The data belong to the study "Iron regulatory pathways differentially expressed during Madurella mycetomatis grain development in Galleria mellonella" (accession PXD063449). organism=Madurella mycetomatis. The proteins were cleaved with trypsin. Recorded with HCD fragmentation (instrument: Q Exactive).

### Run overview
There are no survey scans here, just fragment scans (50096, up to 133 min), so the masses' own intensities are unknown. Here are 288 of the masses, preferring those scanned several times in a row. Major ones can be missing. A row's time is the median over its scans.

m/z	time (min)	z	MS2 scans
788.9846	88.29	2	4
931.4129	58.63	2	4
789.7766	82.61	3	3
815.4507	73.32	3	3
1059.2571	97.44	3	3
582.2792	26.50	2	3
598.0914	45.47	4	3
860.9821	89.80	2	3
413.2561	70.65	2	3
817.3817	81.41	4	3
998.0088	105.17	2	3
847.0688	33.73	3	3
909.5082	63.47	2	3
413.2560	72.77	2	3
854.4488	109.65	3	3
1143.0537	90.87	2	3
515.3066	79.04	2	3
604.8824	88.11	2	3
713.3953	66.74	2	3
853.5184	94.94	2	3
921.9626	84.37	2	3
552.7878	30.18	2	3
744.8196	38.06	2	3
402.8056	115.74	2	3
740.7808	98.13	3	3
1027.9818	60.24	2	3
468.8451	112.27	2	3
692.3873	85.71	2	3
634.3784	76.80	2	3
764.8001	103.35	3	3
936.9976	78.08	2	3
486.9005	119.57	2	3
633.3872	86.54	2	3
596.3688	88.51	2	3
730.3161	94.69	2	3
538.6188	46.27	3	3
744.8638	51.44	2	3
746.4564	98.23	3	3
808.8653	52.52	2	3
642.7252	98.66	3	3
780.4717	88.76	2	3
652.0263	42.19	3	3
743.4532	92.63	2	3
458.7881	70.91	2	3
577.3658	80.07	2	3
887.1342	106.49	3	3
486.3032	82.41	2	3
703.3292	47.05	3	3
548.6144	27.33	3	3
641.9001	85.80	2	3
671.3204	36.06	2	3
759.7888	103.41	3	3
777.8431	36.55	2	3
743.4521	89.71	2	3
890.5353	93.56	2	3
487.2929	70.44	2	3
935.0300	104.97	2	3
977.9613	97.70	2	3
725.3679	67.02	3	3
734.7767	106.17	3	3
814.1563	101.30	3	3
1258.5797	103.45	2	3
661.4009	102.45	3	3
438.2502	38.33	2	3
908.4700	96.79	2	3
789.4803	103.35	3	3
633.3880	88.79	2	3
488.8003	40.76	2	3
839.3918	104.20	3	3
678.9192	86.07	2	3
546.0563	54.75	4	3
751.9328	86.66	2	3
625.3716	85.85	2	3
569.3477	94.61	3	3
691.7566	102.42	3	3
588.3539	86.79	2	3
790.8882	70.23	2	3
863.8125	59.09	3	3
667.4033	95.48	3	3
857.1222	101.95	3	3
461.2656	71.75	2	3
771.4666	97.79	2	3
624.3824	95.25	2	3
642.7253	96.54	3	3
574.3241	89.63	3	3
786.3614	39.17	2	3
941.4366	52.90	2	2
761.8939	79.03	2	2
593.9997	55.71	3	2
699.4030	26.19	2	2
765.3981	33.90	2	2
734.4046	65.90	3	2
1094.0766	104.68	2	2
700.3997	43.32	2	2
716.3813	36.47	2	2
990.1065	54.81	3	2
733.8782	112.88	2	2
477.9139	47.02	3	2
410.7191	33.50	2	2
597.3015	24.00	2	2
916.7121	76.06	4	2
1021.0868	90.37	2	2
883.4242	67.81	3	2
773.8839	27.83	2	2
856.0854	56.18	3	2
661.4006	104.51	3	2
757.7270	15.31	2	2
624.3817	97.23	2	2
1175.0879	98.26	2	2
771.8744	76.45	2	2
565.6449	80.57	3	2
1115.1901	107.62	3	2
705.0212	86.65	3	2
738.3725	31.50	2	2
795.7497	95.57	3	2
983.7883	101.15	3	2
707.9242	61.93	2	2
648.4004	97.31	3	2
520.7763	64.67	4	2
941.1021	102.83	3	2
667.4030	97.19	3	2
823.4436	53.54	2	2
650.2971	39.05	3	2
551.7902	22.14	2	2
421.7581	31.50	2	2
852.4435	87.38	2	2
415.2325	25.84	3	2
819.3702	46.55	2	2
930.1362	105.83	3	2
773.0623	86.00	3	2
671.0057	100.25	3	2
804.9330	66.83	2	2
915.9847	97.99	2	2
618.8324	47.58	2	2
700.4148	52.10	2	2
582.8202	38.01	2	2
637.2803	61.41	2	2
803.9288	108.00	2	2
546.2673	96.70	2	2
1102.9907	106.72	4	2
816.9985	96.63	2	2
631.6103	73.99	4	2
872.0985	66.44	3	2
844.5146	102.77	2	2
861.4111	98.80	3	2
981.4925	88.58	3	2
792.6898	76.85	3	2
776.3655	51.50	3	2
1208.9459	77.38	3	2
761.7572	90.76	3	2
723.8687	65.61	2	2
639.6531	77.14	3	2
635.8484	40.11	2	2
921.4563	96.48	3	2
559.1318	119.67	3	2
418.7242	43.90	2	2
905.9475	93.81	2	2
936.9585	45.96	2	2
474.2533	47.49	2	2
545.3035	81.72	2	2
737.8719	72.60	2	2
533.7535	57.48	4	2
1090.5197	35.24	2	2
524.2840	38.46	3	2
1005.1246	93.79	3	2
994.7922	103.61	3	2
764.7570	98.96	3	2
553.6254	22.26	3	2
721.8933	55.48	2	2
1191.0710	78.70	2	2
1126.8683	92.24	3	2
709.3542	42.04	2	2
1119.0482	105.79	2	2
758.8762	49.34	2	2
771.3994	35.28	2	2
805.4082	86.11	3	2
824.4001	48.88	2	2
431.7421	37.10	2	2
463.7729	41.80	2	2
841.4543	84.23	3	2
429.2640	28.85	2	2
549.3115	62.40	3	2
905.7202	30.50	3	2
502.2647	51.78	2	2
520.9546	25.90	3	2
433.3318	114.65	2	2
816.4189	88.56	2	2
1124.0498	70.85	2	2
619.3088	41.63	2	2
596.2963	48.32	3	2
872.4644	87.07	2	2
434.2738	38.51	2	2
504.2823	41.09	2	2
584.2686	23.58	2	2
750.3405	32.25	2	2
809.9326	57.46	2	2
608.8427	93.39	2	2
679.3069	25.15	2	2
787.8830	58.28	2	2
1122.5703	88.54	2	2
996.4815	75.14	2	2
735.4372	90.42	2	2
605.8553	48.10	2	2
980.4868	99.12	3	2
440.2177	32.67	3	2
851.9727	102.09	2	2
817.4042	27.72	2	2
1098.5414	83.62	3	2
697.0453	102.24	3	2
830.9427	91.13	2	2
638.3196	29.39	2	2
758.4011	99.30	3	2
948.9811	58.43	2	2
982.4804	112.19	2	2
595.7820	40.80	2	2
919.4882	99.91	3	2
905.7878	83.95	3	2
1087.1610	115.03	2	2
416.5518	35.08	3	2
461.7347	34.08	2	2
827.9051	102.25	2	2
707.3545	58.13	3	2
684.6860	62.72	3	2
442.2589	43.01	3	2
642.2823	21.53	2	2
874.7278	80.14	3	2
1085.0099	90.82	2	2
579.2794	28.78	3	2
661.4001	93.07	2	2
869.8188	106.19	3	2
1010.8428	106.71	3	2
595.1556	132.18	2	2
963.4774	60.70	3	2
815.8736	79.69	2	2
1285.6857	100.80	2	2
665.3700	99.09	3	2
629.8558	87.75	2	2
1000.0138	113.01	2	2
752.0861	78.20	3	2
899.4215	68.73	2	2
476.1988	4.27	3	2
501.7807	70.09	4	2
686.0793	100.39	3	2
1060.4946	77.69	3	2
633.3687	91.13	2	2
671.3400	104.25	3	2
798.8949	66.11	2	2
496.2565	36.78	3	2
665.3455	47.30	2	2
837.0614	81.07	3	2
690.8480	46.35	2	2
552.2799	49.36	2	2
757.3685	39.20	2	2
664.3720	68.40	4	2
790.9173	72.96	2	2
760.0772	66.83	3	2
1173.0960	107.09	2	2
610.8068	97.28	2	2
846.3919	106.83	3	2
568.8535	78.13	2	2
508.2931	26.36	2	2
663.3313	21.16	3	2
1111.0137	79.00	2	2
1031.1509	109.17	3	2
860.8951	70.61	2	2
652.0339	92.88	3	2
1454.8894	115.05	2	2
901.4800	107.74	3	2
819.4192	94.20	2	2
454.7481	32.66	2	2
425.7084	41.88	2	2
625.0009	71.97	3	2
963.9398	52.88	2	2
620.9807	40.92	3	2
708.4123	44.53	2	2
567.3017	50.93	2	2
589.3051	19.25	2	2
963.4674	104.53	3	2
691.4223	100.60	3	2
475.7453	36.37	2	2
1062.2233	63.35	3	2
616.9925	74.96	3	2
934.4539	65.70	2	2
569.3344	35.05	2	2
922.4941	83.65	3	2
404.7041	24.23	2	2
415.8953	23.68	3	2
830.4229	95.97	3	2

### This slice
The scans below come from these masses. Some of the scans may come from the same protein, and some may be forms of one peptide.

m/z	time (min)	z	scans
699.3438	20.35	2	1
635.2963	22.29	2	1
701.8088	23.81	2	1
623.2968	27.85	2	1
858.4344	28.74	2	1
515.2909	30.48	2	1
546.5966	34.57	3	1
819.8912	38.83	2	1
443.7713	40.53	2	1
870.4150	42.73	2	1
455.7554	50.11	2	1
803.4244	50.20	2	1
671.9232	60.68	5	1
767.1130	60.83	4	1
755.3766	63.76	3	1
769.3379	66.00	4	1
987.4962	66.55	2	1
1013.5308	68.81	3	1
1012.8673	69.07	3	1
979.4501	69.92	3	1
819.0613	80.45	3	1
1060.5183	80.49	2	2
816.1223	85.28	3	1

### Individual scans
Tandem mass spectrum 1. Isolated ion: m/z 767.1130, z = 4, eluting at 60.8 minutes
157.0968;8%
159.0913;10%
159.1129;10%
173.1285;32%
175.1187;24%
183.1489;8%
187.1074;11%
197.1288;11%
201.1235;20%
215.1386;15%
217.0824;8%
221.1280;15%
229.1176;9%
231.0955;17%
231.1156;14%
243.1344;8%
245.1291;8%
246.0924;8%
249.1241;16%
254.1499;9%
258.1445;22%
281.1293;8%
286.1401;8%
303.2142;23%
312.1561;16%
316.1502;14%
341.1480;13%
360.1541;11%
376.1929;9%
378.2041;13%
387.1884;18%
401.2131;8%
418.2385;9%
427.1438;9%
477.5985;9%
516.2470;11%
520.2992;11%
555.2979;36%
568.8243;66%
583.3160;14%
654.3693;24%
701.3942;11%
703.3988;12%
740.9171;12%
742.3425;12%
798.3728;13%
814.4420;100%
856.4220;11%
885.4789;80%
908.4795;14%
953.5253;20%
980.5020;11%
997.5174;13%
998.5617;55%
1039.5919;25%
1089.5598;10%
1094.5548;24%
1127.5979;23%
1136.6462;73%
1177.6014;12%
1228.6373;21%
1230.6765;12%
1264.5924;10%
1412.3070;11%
Putative peptide: SLGLTEISSGDYMVQDDNGEWLVHDRK via the M+1 peak, probability 90%
Source protein: Tricalbin-3 (MMYC01_204335, A0A175W961)
Peak annotations:
159.0913 imm(W)
173.1285 a2
201.1235 b2
258.1445 b3
303.2142 y2
401.2131 y3-NH3
418.2385 y3
555.2979 y4
583.3160 b6-H2O
654.3693 y5
742.3425 y12++
953.5253 y7

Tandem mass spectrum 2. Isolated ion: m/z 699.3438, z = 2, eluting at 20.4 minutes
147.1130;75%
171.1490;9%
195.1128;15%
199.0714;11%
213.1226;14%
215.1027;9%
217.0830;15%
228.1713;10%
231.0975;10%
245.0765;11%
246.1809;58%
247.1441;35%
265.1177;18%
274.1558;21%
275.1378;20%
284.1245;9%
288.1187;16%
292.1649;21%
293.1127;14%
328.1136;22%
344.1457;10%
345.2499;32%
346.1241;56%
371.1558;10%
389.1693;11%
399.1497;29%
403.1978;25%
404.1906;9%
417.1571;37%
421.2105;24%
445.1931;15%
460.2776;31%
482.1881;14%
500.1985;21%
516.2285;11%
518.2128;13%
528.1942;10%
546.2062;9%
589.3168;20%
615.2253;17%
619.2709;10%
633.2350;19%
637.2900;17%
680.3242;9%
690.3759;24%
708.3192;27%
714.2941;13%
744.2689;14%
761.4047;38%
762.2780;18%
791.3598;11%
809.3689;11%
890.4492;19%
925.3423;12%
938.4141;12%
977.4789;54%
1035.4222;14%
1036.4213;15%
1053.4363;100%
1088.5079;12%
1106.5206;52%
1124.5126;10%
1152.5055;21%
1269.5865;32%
Putative peptide: KYESEATEDVVK, probability 99%
Source protein: Phosphoenolpyruvate carboxykinase (ATP) (MMYC01_209539, A0A175VS81)
Peak annotations:
147.1130 y1
199.0714 int ES-H2O
215.1027 int DV
217.0830 int ES
228.1713 y2-H2O
231.0975 int TE
245.0765 int ED
246.1809 y2
265.1177 int YE-CO
274.1558 b2-H2O
275.1378 b2-NH3
288.1187 int SEA
292.1649 b2
293.1127 int YE
328.1136 int ESE-H2O
344.1457 int EDV
345.2499 y3
346.1241 int ESE
389.1693 int SEAT
403.1978 b3-H2O
421.2105 b3
445.1931 int TEDV
460.2776 y4
518.2128 b9-H2O++
589.3168 y5
619.2709 b5-H2O
637.2900 b5
680.3242 a6
690.3759 y6
708.3192 b6
761.4047 y7
791.3598 b7-H2O
809.3689 b7
890.4492 y8
938.4141 b8
977.4789 y9
1035.4222 b9-H2O
1036.4213 b9-NH3
1053.4363 b9
1088.5079 y10-H2O
1106.5206 y10
1124.5126 a10
1152.5055 b10
1269.5865 y11

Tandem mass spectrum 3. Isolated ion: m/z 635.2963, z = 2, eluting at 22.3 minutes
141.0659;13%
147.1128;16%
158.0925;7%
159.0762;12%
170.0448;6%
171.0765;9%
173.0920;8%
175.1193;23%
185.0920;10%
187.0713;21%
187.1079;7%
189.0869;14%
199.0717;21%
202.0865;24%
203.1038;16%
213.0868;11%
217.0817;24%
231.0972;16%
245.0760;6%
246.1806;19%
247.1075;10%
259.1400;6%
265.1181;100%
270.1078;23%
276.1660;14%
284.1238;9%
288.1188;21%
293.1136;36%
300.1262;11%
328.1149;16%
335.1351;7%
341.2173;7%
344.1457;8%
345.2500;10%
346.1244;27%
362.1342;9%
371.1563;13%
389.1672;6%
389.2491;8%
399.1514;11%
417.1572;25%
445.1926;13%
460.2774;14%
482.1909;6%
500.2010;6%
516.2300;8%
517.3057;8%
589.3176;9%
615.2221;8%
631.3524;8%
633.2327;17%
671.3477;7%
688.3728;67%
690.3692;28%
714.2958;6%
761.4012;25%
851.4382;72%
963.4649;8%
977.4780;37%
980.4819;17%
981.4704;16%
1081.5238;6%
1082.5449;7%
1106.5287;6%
Compared with scan 2, this peptide measures about 128.10 Da lighter. The peaks in common include scan 2's y2, y3, y4, y5, y6, y7, y9 and y10. Moved by the same mass: that scan's b3 to 293.1136 (b2 here).
Putative peptide: YESEATEDVVK, probability 99%
Source protein: Phosphoenolpyruvate carboxykinase (ATP) (MMYC01_209539, A0A175VS81)
Peak annotations:
147.1128 y1
246.1806 y2
265.1181 a2
270.1078 int SEA-H2O
288.1188 int SEA
293.1136 b2
328.1149 int ESE-H2O
344.1457 int EDV
345.2500 y3
346.1244 int ESE
362.1342 b3-H2O
389.1672 int SEAT
445.1926 int TEDV
460.2774 y4
589.3176 y5
690.3692 y6
761.4012 y7
977.4780 y9
1106.5287 y10

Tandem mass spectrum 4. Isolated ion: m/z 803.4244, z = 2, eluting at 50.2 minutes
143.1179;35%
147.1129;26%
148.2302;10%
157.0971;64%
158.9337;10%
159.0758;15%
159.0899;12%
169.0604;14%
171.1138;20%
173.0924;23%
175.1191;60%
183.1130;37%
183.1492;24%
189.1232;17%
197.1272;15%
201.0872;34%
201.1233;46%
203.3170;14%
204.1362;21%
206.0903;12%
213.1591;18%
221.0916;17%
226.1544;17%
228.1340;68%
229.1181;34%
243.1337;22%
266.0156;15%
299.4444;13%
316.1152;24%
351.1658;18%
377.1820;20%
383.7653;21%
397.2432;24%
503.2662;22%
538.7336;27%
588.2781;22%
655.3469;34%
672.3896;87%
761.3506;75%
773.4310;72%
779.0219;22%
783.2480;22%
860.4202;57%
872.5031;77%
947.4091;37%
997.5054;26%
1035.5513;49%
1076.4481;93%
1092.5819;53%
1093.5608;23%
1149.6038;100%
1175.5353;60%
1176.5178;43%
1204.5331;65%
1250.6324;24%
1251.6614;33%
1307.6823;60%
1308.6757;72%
Putative peptide: GVAAGTGGYVTPIGVMR, probability 99%
Source protein: Tricalbin-3 (MMYC01_204335, A0A175W961)
Peak annotations:
157.0971 b2
175.1191 y1
228.1340 b3
377.1820 int GGYV
655.3469 y6-NH3
672.3896 y6
773.4310 y7
872.5031 y8
1035.5513 y9
1092.5819 y10
1149.6038 y11
1250.6324 y12
1307.6823 y13
1308.6757 y13 M+1

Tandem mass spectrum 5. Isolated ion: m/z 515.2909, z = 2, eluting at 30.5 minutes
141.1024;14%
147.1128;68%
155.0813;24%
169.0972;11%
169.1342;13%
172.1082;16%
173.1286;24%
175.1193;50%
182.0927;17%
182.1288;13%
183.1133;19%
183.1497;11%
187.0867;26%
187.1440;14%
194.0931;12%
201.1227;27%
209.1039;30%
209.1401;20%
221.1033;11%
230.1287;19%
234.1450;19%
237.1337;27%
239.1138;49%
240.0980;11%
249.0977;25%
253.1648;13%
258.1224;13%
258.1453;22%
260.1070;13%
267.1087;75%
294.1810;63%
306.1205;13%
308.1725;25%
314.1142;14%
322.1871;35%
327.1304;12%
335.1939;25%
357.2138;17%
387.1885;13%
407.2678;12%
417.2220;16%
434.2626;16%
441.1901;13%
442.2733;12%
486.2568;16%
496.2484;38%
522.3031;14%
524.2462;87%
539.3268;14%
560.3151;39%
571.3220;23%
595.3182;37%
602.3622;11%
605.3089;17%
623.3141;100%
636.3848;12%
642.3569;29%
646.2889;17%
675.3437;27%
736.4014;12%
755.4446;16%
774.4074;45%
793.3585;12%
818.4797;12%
Putative peptide: HESGLVIFK, probability 99%
Source protein: Tricalbin-3 (MMYC01_204335, A0A175W961)
Peak annotations:
147.1128 y1
239.1138 a2
249.0977 b2-H2O
258.1453 int SGL
267.1087 b2
294.1810 y2
357.2138 int SGLV
387.1885 int ESGL
407.2678 y3
496.2484 a5
524.2462 b5
595.3182 a6
605.3089 b6-H2O
623.3141 b6
736.4014 b7

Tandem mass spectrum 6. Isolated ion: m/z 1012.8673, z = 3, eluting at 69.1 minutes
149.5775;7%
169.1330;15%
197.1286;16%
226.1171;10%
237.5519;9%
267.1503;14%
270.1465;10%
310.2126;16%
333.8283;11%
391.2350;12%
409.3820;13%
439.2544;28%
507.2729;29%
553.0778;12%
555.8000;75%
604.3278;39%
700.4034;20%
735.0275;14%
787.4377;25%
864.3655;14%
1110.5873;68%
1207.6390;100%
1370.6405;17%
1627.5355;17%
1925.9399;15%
Putative peptide: FFPVLEPQKLEDGTVEPPPESNQGILR, probability 60%
Source protein: Tricalbin-3 (MMYC01_204335, A0A175W961), if the peptide is right
Peak annotations:
169.1330 int PV-CO
197.1286 int PV
226.1171 int PQ
267.1503 a2
310.2126 int PVL
439.2544 int PVLE
507.2729 y9++
555.8000 y10++
604.3278 y11++
700.4034 y6
787.4377 y7
1110.5873 y10
1207.6390 y11

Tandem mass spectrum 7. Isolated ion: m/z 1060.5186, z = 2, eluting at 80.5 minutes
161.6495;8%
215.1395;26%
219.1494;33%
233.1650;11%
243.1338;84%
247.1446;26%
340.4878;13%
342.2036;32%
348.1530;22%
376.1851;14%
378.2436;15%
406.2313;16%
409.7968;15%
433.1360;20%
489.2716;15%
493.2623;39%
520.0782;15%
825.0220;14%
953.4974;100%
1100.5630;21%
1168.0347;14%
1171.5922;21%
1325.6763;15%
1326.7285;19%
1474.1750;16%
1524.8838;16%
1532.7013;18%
Putative peptide: IEVFVDDMAFPSYISSTAK, probability 99%
Source protein: Tricalbin-3 (MMYC01_204335, A0A175W961)
Peak annotations:
215.1395 a2
219.1494 int VF-CO
243.1338 b2
247.1446 int VF
342.2036 b3
348.1530 int PSY
376.1851 int EVF
406.2313 y4
433.1360 int DDMA
489.2716 b4
493.2623 y5
953.4974 y9
1100.5630 y10
1171.5922 y11
1532.7013 y14

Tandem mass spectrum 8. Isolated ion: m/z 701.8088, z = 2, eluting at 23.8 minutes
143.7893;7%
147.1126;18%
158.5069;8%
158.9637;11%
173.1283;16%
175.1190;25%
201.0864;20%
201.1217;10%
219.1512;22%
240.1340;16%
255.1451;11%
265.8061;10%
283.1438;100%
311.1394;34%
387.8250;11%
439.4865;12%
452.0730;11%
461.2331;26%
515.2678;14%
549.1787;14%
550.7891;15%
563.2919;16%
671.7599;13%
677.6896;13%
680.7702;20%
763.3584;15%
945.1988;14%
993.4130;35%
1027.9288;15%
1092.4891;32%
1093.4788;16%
Putative peptide: YFVDDSNTGQEK, probability 90%
Source protein: Tricalbin-3 (MMYC01_204335, A0A175W961)
Peak annotations:
147.1126 y1
283.1438 a2
311.1394 b2
461.2331 y4
763.3584 y7
993.4130 y9
1092.4891 y10

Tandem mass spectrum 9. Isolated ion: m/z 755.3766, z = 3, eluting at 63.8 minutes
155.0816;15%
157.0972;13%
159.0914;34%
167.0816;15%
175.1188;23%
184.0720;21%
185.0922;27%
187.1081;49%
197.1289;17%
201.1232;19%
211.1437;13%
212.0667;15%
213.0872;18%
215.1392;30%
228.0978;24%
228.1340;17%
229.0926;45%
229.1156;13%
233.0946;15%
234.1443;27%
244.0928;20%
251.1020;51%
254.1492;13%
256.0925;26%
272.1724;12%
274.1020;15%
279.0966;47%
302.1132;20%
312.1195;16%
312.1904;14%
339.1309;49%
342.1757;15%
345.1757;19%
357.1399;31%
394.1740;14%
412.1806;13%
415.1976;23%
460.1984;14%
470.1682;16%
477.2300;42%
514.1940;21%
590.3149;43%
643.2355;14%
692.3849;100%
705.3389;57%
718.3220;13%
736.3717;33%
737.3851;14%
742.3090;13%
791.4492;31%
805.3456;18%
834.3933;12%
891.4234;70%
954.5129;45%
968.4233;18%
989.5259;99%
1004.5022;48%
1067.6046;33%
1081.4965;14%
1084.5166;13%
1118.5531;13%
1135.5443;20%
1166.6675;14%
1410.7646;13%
Putative peptide: NNLNPDWDEVLYVPVHSPR, probability 99%
Source protein: Tricalbin-3 (MMYC01_204335, A0A175W961)
Peak annotations:
159.0914 imm(W)
175.1188 y1
212.0667 b2-NH3
229.0926 b2
272.1724 y2
342.1757 b3
514.1940 int PDWD
643.2355 int PDWDE
692.3849 y6
742.3090 int PDWDEV
791.4492 y7
954.5129 y8
1067.6046 y9
1166.6675 y10
Another precursor seems to contribute: DGTTMLWDLNESK (2+, m/z 755.35): y2 234.1443, b3 274.1020, y4 477.2300, y5 590.3149, y6 705.3389, y7 891.4234, y8 1004.5022, y9 1135.5443

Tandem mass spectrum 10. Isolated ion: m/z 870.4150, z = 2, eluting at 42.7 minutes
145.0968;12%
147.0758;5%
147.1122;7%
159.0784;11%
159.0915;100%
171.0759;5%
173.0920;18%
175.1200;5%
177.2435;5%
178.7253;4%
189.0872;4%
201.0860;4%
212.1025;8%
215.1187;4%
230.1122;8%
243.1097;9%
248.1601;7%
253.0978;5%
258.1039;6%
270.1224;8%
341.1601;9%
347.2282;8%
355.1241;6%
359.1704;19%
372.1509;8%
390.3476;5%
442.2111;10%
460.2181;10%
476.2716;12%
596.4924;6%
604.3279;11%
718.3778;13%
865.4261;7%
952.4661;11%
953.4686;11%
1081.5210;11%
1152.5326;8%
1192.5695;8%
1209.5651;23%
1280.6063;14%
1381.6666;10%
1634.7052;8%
Putative peptide: TAWTAGAESFNQEVTK, probability 99%
Source protein: Phosphoenolpyruvate carboxykinase (ATP) (MMYC01_209539, A0A175VS81)
Peak annotations:
145.0968 a2
147.1122 y1
159.0915 imm(W)
173.0920 b2
201.0860 int AE
212.1025 int TAG-H2O
230.1122 int TAG
243.1097 int NQ
248.1601 y2
341.1601 b3-H2O
347.2282 y3
359.1704 b3
372.1509 int NQE
442.2111 b4-H2O
460.2181 b4
476.2716 y4
604.3279 y5
718.3778 y6
865.4261 y7
952.4661 y8
953.4686 y8 M+1
1081.5210 y9
1152.5326 y10
1209.5651 y11
1280.6063 y12
1381.6666 y13

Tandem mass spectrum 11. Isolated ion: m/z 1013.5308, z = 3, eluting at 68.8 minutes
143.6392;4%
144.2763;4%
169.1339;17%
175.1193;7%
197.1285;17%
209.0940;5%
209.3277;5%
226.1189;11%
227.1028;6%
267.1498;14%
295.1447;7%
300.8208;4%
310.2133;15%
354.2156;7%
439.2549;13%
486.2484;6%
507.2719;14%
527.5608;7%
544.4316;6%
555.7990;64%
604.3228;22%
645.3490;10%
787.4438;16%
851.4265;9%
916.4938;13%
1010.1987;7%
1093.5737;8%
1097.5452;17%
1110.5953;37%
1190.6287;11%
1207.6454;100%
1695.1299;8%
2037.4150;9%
Putative peptide: FFPVLEPQKLEDGTVEPPPESNQGILR via the M+2 peak, probability 90%
Source protein: Tricalbin-3 (MMYC01_204335, A0A175W961)
Peak annotations:
169.1339 int PV-CO
175.1193 y1
197.1285 int PV
209.0940 int EP-H2O
226.1189 int PQ
227.1028 int EP
267.1498 a2
295.1447 b2
310.2133 int PVL
354.2156 int PQK
439.2549 int PVLE
507.2719 y9++
555.7990 y10++
604.3228 y11++
787.4438 y7
916.4938 y8
1093.5737 y10-NH3
1110.5953 y10
1190.6287 y11-NH3
1207.6454 y11

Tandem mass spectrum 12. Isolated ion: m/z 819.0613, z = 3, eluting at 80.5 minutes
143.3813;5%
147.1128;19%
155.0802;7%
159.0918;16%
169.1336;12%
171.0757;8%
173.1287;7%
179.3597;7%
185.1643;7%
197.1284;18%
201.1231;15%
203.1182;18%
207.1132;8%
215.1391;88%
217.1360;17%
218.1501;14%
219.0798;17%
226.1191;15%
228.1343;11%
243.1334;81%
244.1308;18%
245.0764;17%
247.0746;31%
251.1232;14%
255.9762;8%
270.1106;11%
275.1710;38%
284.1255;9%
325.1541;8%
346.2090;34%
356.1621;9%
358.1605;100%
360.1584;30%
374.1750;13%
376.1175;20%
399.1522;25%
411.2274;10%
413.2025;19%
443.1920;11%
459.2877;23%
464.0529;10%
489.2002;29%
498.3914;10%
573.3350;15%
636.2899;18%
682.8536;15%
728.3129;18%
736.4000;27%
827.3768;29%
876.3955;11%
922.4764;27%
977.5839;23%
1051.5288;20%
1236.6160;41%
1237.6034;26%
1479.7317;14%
Putative peptide: LEDMLELMDKGQEWYNLAGAK via the M+1 peak, probability 99%
Source protein: Tricalbin-3 (MMYC01_204335, A0A175W961)
Peak annotations:
147.1128 y1
159.0918 imm(W)
201.1231 y2-NH3
215.1391 a2
218.1501 y2
219.0798 int DM-CO
228.1343 int NL
243.1334 b2
244.1308 int DK
245.0764 int ED
247.0746 int DM
275.1710 y3
346.2090 y4
356.1621 int MLE-H2O
358.1605 b3
360.1584 int DML
374.1750 int MLE
376.1175 int EDM
459.2877 y5
489.2002 b4
573.3350 y6
682.8536 y12++
736.4000 y7
922.4764 y8
1051.5288 y9
1479.7317 y13

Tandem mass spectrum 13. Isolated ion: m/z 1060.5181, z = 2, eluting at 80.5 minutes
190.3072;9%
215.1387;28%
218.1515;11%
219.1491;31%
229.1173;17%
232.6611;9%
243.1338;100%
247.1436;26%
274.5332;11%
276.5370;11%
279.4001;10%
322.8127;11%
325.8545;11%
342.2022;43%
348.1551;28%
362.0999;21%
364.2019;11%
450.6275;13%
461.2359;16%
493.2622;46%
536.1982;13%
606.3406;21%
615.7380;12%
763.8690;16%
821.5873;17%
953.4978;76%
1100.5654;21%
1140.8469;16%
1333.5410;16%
The same precursor as scan 7 and at about the same time. Shared peaks include scan 7's b2, b3, y5, y9 and y10.
Putative peptide: IEVFVDDMAFPSYISSTAK, probability 90%
Source protein: Tricalbin-3 (MMYC01_204335, A0A175W961)
Peak annotations:
215.1387 a2
218.1515 y2
219.1491 int VF-CO
229.1173 int EV
243.1338 b2
247.1436 int VF
342.2022 b3
348.1551 int PSY
362.0999 int DDM
493.2622 y5
606.3406 y6
953.4978 y9
1100.5654 y10

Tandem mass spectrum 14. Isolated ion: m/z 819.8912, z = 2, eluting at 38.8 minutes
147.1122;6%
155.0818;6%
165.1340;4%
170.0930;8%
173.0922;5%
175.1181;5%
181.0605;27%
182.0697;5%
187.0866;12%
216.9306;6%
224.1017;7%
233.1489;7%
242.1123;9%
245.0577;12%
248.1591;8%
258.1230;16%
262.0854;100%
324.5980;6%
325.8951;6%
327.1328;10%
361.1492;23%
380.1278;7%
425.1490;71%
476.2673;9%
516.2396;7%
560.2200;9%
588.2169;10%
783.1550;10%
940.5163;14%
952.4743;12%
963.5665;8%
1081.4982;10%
Against scan 10, the neutral mass is about 101.05 Da lighter. Shared peaks include scan 10's y1, y2, y4, y8 and y9. Moved by the same mass: that scan's b3 to 258.1230 (b2 here).
Putative peptide: AWTAGAESFNQEVTK, probability 90%
Source protein: Phosphoenolpyruvate carboxykinase (ATP) (MMYC01_209539, A0A175VS81)
Peak annotations:
147.1122 y1
248.1591 y2
258.1230 b2
476.2673 y4
952.4743 y8
1081.4982 y9

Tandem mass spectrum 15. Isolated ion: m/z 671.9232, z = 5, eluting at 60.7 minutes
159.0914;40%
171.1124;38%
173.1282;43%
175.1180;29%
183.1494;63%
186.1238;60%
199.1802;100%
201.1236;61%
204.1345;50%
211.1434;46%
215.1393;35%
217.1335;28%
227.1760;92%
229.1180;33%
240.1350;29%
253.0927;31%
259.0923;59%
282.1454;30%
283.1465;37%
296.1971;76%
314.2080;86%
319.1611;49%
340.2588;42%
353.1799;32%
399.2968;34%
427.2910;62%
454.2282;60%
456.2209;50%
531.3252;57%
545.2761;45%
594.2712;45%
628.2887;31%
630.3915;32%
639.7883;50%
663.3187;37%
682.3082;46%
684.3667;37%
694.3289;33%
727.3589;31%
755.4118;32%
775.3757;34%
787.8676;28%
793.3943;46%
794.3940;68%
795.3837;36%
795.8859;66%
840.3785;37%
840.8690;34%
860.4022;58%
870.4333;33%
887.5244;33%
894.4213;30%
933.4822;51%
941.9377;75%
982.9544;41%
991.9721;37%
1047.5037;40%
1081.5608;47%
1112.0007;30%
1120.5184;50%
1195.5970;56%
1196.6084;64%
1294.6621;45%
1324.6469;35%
Putative peptide: LGSASFPLENVEEVYEHENERLELNHDGK via the M+1 peak, probability 90%
Source protein: Tricalbin-3 (MMYC01_204335, A0A175W961)
Peak annotations:
171.1124 b2
186.1238 y2-H2O
204.1345 y2
240.1350 b3-H2O
319.1611 y3
454.2282 y8-H2O++
456.2209 y4
545.2761 b6-H2O
628.2887 y15+++
727.3589 y12++
755.4118 b8-H2O
794.3940 y7-H2O
795.8859 y13++
860.4022 y14++
941.9377 y15++
982.9544 y16-NH3++
1081.5608 y9
1112.0007 y18-NH3++
1120.5184 y18++
1324.6469 y11

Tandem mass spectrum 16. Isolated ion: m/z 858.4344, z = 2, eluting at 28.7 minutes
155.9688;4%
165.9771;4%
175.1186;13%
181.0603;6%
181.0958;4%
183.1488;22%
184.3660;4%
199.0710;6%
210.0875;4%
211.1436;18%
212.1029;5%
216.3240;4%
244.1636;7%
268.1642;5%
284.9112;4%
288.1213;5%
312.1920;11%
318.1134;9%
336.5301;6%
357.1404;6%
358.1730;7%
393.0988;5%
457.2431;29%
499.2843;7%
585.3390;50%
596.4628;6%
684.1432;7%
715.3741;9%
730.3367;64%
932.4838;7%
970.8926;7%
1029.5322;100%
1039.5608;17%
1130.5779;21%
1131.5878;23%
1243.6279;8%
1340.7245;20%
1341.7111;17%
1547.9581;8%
Putative peptide: ESGTPLTPTTPNSAVSR via the M+1 peak, probability 90%
Source protein: Tricalbin-3 (MMYC01_204335, A0A175W961)
Peak annotations:
175.1186 y1
199.0710 b2-H2O
312.1920 int TPL
357.1404 b4-H2O
932.4838 y9
1029.5322 y10
1130.5779 y11
1131.5878 y11 M+1
1340.7245 y13

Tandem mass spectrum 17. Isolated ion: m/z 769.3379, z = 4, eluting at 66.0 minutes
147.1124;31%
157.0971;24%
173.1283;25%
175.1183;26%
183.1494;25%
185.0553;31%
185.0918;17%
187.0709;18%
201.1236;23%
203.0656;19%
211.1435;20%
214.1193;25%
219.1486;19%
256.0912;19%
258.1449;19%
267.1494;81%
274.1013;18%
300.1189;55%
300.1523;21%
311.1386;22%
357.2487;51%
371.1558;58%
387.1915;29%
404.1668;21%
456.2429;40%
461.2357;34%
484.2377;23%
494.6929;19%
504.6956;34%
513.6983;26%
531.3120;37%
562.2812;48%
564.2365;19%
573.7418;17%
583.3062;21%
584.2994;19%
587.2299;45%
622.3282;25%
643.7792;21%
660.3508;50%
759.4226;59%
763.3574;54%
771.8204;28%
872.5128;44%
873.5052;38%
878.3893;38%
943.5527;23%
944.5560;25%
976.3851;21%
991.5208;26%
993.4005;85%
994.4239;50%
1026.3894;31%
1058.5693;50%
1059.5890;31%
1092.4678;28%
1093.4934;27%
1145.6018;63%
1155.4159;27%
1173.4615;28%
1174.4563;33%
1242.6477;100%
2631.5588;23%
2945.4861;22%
Against scan 8, this peptide measures about 1671.72 Da heavier. The peaks in common include scan 8's y1, y4, y7, y9 and y10.
Putative peptide: EHHTFGSDDFLGESLYFVDDSNTGQEK, probability 90%
Source protein: Tricalbin-3 (MMYC01_204335, A0A175W961)
Peak annotations:
147.1124 y1
256.0912 int GES-H2O
258.1449 y2-H2O
274.1013 int GES
300.1523 int LGE
387.1915 y3-NH3
404.1668 b3
461.2357 y4
504.6956 b9-H2O++
513.6983 b9++
562.2812 y5
587.2299 b10++
643.7792 b11++
763.3574 y7
878.3893 y8
976.3851 y9-NH3
993.4005 y9
1026.3894 b9
1092.4678 y10
1173.4615 b10
1174.4563 b10 M+1

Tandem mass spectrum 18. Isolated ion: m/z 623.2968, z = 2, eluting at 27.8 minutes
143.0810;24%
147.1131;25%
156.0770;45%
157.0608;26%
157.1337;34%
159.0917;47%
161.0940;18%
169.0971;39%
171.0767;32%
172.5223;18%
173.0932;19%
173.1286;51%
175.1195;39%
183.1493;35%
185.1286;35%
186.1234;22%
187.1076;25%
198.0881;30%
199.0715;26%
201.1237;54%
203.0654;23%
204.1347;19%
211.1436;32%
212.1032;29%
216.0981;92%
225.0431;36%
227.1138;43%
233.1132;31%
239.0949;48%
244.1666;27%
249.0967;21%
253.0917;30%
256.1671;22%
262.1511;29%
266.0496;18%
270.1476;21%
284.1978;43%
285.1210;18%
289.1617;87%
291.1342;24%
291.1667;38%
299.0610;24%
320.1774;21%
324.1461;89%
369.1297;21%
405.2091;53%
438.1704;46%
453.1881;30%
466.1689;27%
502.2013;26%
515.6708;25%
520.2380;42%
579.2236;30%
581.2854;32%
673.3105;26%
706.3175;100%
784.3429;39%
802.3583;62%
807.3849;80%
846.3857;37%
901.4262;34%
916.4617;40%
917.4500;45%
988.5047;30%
Putative peptide: TNNPIWDNGSK, probability 98%
Source protein: Tricalbin-3 (MMYC01_204335, A0A175W961)
Peak annotations:
147.1131 y1
159.0917 imm(W)
198.0881 b2-H2O
199.0715 b2-NH3
216.0981 b2
291.1667 y3
405.2091 y4
520.2380 y5
706.3175 y6
916.4617 y8

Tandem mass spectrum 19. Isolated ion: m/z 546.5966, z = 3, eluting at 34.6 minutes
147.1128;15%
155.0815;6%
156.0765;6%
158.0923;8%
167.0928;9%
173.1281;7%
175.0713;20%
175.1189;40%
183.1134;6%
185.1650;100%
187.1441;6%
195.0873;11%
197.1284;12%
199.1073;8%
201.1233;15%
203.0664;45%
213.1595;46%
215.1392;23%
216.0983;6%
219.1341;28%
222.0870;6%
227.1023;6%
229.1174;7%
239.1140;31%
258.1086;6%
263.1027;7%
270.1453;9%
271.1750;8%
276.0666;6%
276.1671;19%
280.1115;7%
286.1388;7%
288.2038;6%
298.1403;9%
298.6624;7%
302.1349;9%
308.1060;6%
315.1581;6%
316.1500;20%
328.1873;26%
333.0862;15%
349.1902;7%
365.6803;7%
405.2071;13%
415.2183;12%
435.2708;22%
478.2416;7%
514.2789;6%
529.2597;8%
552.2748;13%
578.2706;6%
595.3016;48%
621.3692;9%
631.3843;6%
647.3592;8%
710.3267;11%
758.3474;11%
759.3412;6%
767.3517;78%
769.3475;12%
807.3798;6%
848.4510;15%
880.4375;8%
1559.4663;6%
Putative peptide: THKFDEIGDC(cam)FIR, probability 99%
Source protein: Tricalbin-3 (MMYC01_204335, A0A175W961)
Peak annotations:
158.0923 y1-NH3
175.1189 y1
239.1140 b2
271.1750 y2-NH3
286.1388 int IGD
288.2038 y2
315.1581 b5++
333.0862 int GDC(cam)
435.2708 y3
514.2789 b4
578.2706 y4-NH3
595.3016 y4
710.3267 y5
758.3474 b6
767.3517 y6
880.4375 y7

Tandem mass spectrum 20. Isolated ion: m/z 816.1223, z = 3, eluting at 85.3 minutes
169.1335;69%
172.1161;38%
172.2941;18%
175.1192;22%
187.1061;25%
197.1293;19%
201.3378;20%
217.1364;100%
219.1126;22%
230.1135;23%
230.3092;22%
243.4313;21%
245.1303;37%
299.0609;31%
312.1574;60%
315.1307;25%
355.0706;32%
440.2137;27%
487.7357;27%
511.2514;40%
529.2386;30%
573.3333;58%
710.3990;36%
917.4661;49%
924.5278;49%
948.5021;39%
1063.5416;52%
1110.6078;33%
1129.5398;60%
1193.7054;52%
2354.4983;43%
Putative peptide: MLAGTPVDQAIGVVAVTLHGAQGLK, probability 60%
Source protein: Tricalbin-3 (MMYC01_204335, A0A175W961), if the peptide is right
Peak annotations:
217.1364 a2
230.1135 int AGT
245.1303 b2
312.1574 int PVD
315.1307 int DQA
440.2137 int PVDQ
511.2514 int PVDQA
573.3333 y6
710.3990 y7
924.5278 y9
1193.7054 y12

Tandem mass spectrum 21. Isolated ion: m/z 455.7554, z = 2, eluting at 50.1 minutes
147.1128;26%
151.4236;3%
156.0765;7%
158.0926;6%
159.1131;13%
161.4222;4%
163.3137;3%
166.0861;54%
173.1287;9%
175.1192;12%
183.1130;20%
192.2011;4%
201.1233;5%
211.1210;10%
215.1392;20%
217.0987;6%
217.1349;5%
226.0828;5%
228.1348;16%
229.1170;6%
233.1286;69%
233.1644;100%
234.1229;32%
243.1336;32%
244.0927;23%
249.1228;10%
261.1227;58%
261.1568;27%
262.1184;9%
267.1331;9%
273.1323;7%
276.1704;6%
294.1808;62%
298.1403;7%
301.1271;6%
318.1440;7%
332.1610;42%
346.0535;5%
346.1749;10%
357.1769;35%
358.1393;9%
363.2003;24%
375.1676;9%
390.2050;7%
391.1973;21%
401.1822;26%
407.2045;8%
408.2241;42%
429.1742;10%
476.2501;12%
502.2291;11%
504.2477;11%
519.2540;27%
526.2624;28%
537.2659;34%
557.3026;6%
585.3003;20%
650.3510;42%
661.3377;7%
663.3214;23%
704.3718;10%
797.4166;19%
Putative peptide: LFLENFK, probability 99%
Source protein: Phosphoenolpyruvate carboxykinase (ATP) (MMYC01_209539, A0A175VS81)
Peak annotations:
147.1128 y1
233.1644 a2
261.1568 b2
276.1704 y2-H2O
294.1808 y2
357.1769 int LEN
390.2050 y6-H2O++
391.1973 y3-NH3
408.2241 y3
504.2477 int FLEN
519.2540 y4-H2O
537.2659 y4
650.3510 y5
797.4166 y6

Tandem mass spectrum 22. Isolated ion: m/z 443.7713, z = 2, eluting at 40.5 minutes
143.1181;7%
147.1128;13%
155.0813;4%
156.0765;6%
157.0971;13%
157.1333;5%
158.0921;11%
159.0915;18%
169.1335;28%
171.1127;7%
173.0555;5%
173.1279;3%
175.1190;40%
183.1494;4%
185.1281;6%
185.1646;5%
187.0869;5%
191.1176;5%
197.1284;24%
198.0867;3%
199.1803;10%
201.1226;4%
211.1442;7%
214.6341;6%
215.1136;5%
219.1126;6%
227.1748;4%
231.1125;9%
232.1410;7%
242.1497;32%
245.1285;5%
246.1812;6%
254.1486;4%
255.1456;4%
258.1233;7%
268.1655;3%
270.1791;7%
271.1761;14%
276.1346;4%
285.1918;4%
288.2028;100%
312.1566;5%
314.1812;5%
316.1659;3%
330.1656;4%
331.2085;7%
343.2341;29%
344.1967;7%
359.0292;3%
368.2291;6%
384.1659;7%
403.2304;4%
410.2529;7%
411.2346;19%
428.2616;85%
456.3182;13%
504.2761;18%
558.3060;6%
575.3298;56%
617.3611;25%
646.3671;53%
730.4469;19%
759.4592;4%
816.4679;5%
Putative peptide: GVLLTDIR, probability 99%
Source protein: Tricalbin-3 (MMYC01_204335, A0A175W961)
Peak annotations:
157.0971 b2
158.0921 y1-NH3
175.1190 y1
270.1791 b3
271.1761 y2-NH3
288.2028 y2
312.1566 int LTD-H2O
330.1656 int LTD
403.2304 y3
504.2761 y4
617.3611 y5
730.4469 y6
Another precursor seems to contribute: AGLAFPVGR (2+, m/z 444.26): y2 232.1410, b3 242.1497, y3 331.2085, y4 428.2616, y5 575.3298, y6 646.3671, y8 816.4679

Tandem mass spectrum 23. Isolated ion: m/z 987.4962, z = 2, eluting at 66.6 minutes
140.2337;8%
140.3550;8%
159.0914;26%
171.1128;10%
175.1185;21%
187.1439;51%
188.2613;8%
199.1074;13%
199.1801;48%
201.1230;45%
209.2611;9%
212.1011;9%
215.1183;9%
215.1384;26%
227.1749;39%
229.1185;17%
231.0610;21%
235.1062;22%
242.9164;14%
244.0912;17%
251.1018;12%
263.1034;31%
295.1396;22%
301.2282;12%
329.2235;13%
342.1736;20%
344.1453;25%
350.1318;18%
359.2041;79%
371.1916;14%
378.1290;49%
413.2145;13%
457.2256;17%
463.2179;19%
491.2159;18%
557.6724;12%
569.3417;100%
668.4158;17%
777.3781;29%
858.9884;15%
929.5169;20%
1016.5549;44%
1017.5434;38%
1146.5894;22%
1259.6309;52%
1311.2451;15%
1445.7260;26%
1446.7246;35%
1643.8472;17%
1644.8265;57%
Putative peptide: TLN(deam)PTWNESFNVPIPSR via the M+1 peak, probability 80%; TLNPTWNESFNVPIPSR via the M+2 peak, probability 5%
A deamidated peptide is hard to tell from a heavier isotope of the unmodified one.
Source protein: Tricalbin-3 (MMYC01_204335, A0A175W961)
Peak annotations, assuming the first:
159.0914 imm(W)
175.1185 y1
187.1439 a2
215.1384 b2
342.1736 y3-NH3
359.2041 y3
569.3417 y5
668.4158 y6
929.5169 y8
1016.5549 y9
1259.6309 y11
1445.7260 y12
1446.7246 y12 M+1
1643.8472 y14

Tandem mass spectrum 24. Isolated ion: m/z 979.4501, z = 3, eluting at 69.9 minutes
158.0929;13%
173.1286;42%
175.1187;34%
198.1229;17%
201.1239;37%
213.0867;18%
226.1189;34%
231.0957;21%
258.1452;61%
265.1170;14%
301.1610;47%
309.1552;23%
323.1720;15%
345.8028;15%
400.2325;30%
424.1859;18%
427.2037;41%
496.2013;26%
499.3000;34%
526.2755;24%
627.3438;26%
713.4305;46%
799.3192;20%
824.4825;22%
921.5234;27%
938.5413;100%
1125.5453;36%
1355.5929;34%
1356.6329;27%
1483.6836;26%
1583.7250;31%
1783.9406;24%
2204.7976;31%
Putative peptide: SLGLTEISSGDYMVQDDNGEWLVHDR, probability 90%
Source protein: Tricalbin-3 (MMYC01_204335, A0A175W961)
Peak annotations:
158.0929 y1-NH3
173.1286 a2
175.1187 y1
201.1239 b2
258.1452 b3
427.2037 y3
526.2755 y4
1125.5453 y9
1355.5929 y11
1483.6836 y12

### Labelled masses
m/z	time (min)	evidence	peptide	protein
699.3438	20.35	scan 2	KYESEATEDVVK	Phosphoenolpyruvate carboxykinase (ATP) (A0A175VS81)
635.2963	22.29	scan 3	YESEATEDVVK	Phosphoenolpyruvate carboxykinase (ATP) (A0A175VS81)
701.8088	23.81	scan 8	YFVDDSNTGQEK	Tricalbin-3 (A0A175W961)
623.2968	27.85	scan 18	TNNPIWDNGSK	Tricalbin-3 (A0A175W961)
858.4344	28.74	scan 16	ESGTPLTPTTPNSAVSR via the M+1 peak	Tricalbin-3 (A0A175W961)
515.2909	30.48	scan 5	HESGLVIFK	Tricalbin-3 (A0A175W961)
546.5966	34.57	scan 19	THKFDEIGDC(cam)FIR	Tricalbin-3 (A0A175W961)
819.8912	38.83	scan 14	AWTAGAESFNQEVTK	Phosphoenolpyruvate carboxykinase (ATP) (A0A175VS81)
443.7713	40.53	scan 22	GVLLTDIR	Tricalbin-3 (A0A175W961)
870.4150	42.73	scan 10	TAWTAGAESFNQEVTK	Phosphoenolpyruvate carboxykinase (ATP) (A0A175VS81)
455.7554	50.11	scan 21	LFLENFK	Phosphoenolpyruvate carboxykinase (ATP) (A0A175VS81)
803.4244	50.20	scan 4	GVAAGTGGYVTPIGVMR	Tricalbin-3 (A0A175W961)
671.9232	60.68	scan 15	LGSASFPLENVEEVYEHENERLELNHDGK via the M+1 peak	Tricalbin-3 (A0A175W961)
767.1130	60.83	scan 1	SLGLTEISSGDYMVQDDNGEWLVHDRK via the M+1 peak	Tricalbin-3 (A0A175W961)
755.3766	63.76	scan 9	NNLNPDWDEVLYVPVHSPR	Tricalbin-3 (A0A175W961)
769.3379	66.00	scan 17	EHHTFGSDDFLGESLYFVDDSNTGQEK	Tricalbin-3 (A0A175W961)
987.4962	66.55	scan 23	TLN(deam)PTWNESFNVPIPSR via the M+1 peak (uncertain)	Tricalbin-3 (A0A175W961)
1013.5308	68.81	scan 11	FFPVLEPQKLEDGTVEPPPESNQGILR via the M+2 peak	Tricalbin-3 (A0A175W961)
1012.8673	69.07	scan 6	FFPVLEPQKLEDGTVEPPPESNQGILR (uncertain)	Tricalbin-3 (A0A175W961), if the peptide is right
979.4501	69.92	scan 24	SLGLTEISSGDYMVQDDNGEWLVHDR	Tricalbin-3 (A0A175W961)
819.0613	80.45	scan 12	LEDMLELMDKGQEWYNLAGAK via the M+1 peak	Tricalbin-3 (A0A175W961)
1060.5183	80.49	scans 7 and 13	IEVFVDDMAFPSYISSTAK	Tricalbin-3 (A0A175W961)
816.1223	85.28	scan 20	MLAGTPVDQAIGVVAVTLHGAQGLK (uncertain)	Tricalbin-3 (A0A175W961), if the peptide is right

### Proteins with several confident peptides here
- Scans 1, 4, 5, 7, 8, 9, 11, 12, 13, 15, 16, 17, 18, 19, 22, 23 and 24: 16 peptides of Tricalbin-3 (MMYC01_204335, A0A175W961). These scans cover residues 531-559, 562-596, 637-647, 682-702, 719-735, 774-792, 810-836, 920-936, 957-965, 978-996, 999-1011, 1136-1152 and 1408-1434 of its 1484 residues. Scans 6 and 20 may belong here too.
- Scans 2, 3, 10, 14 and 21: 5 peptides of Phosphoenolpyruvate carboxykinase (ATP) (MMYC01_209539, A0A175VS81). These scans cover residues 570-585 and 589-607 of its 612 residues.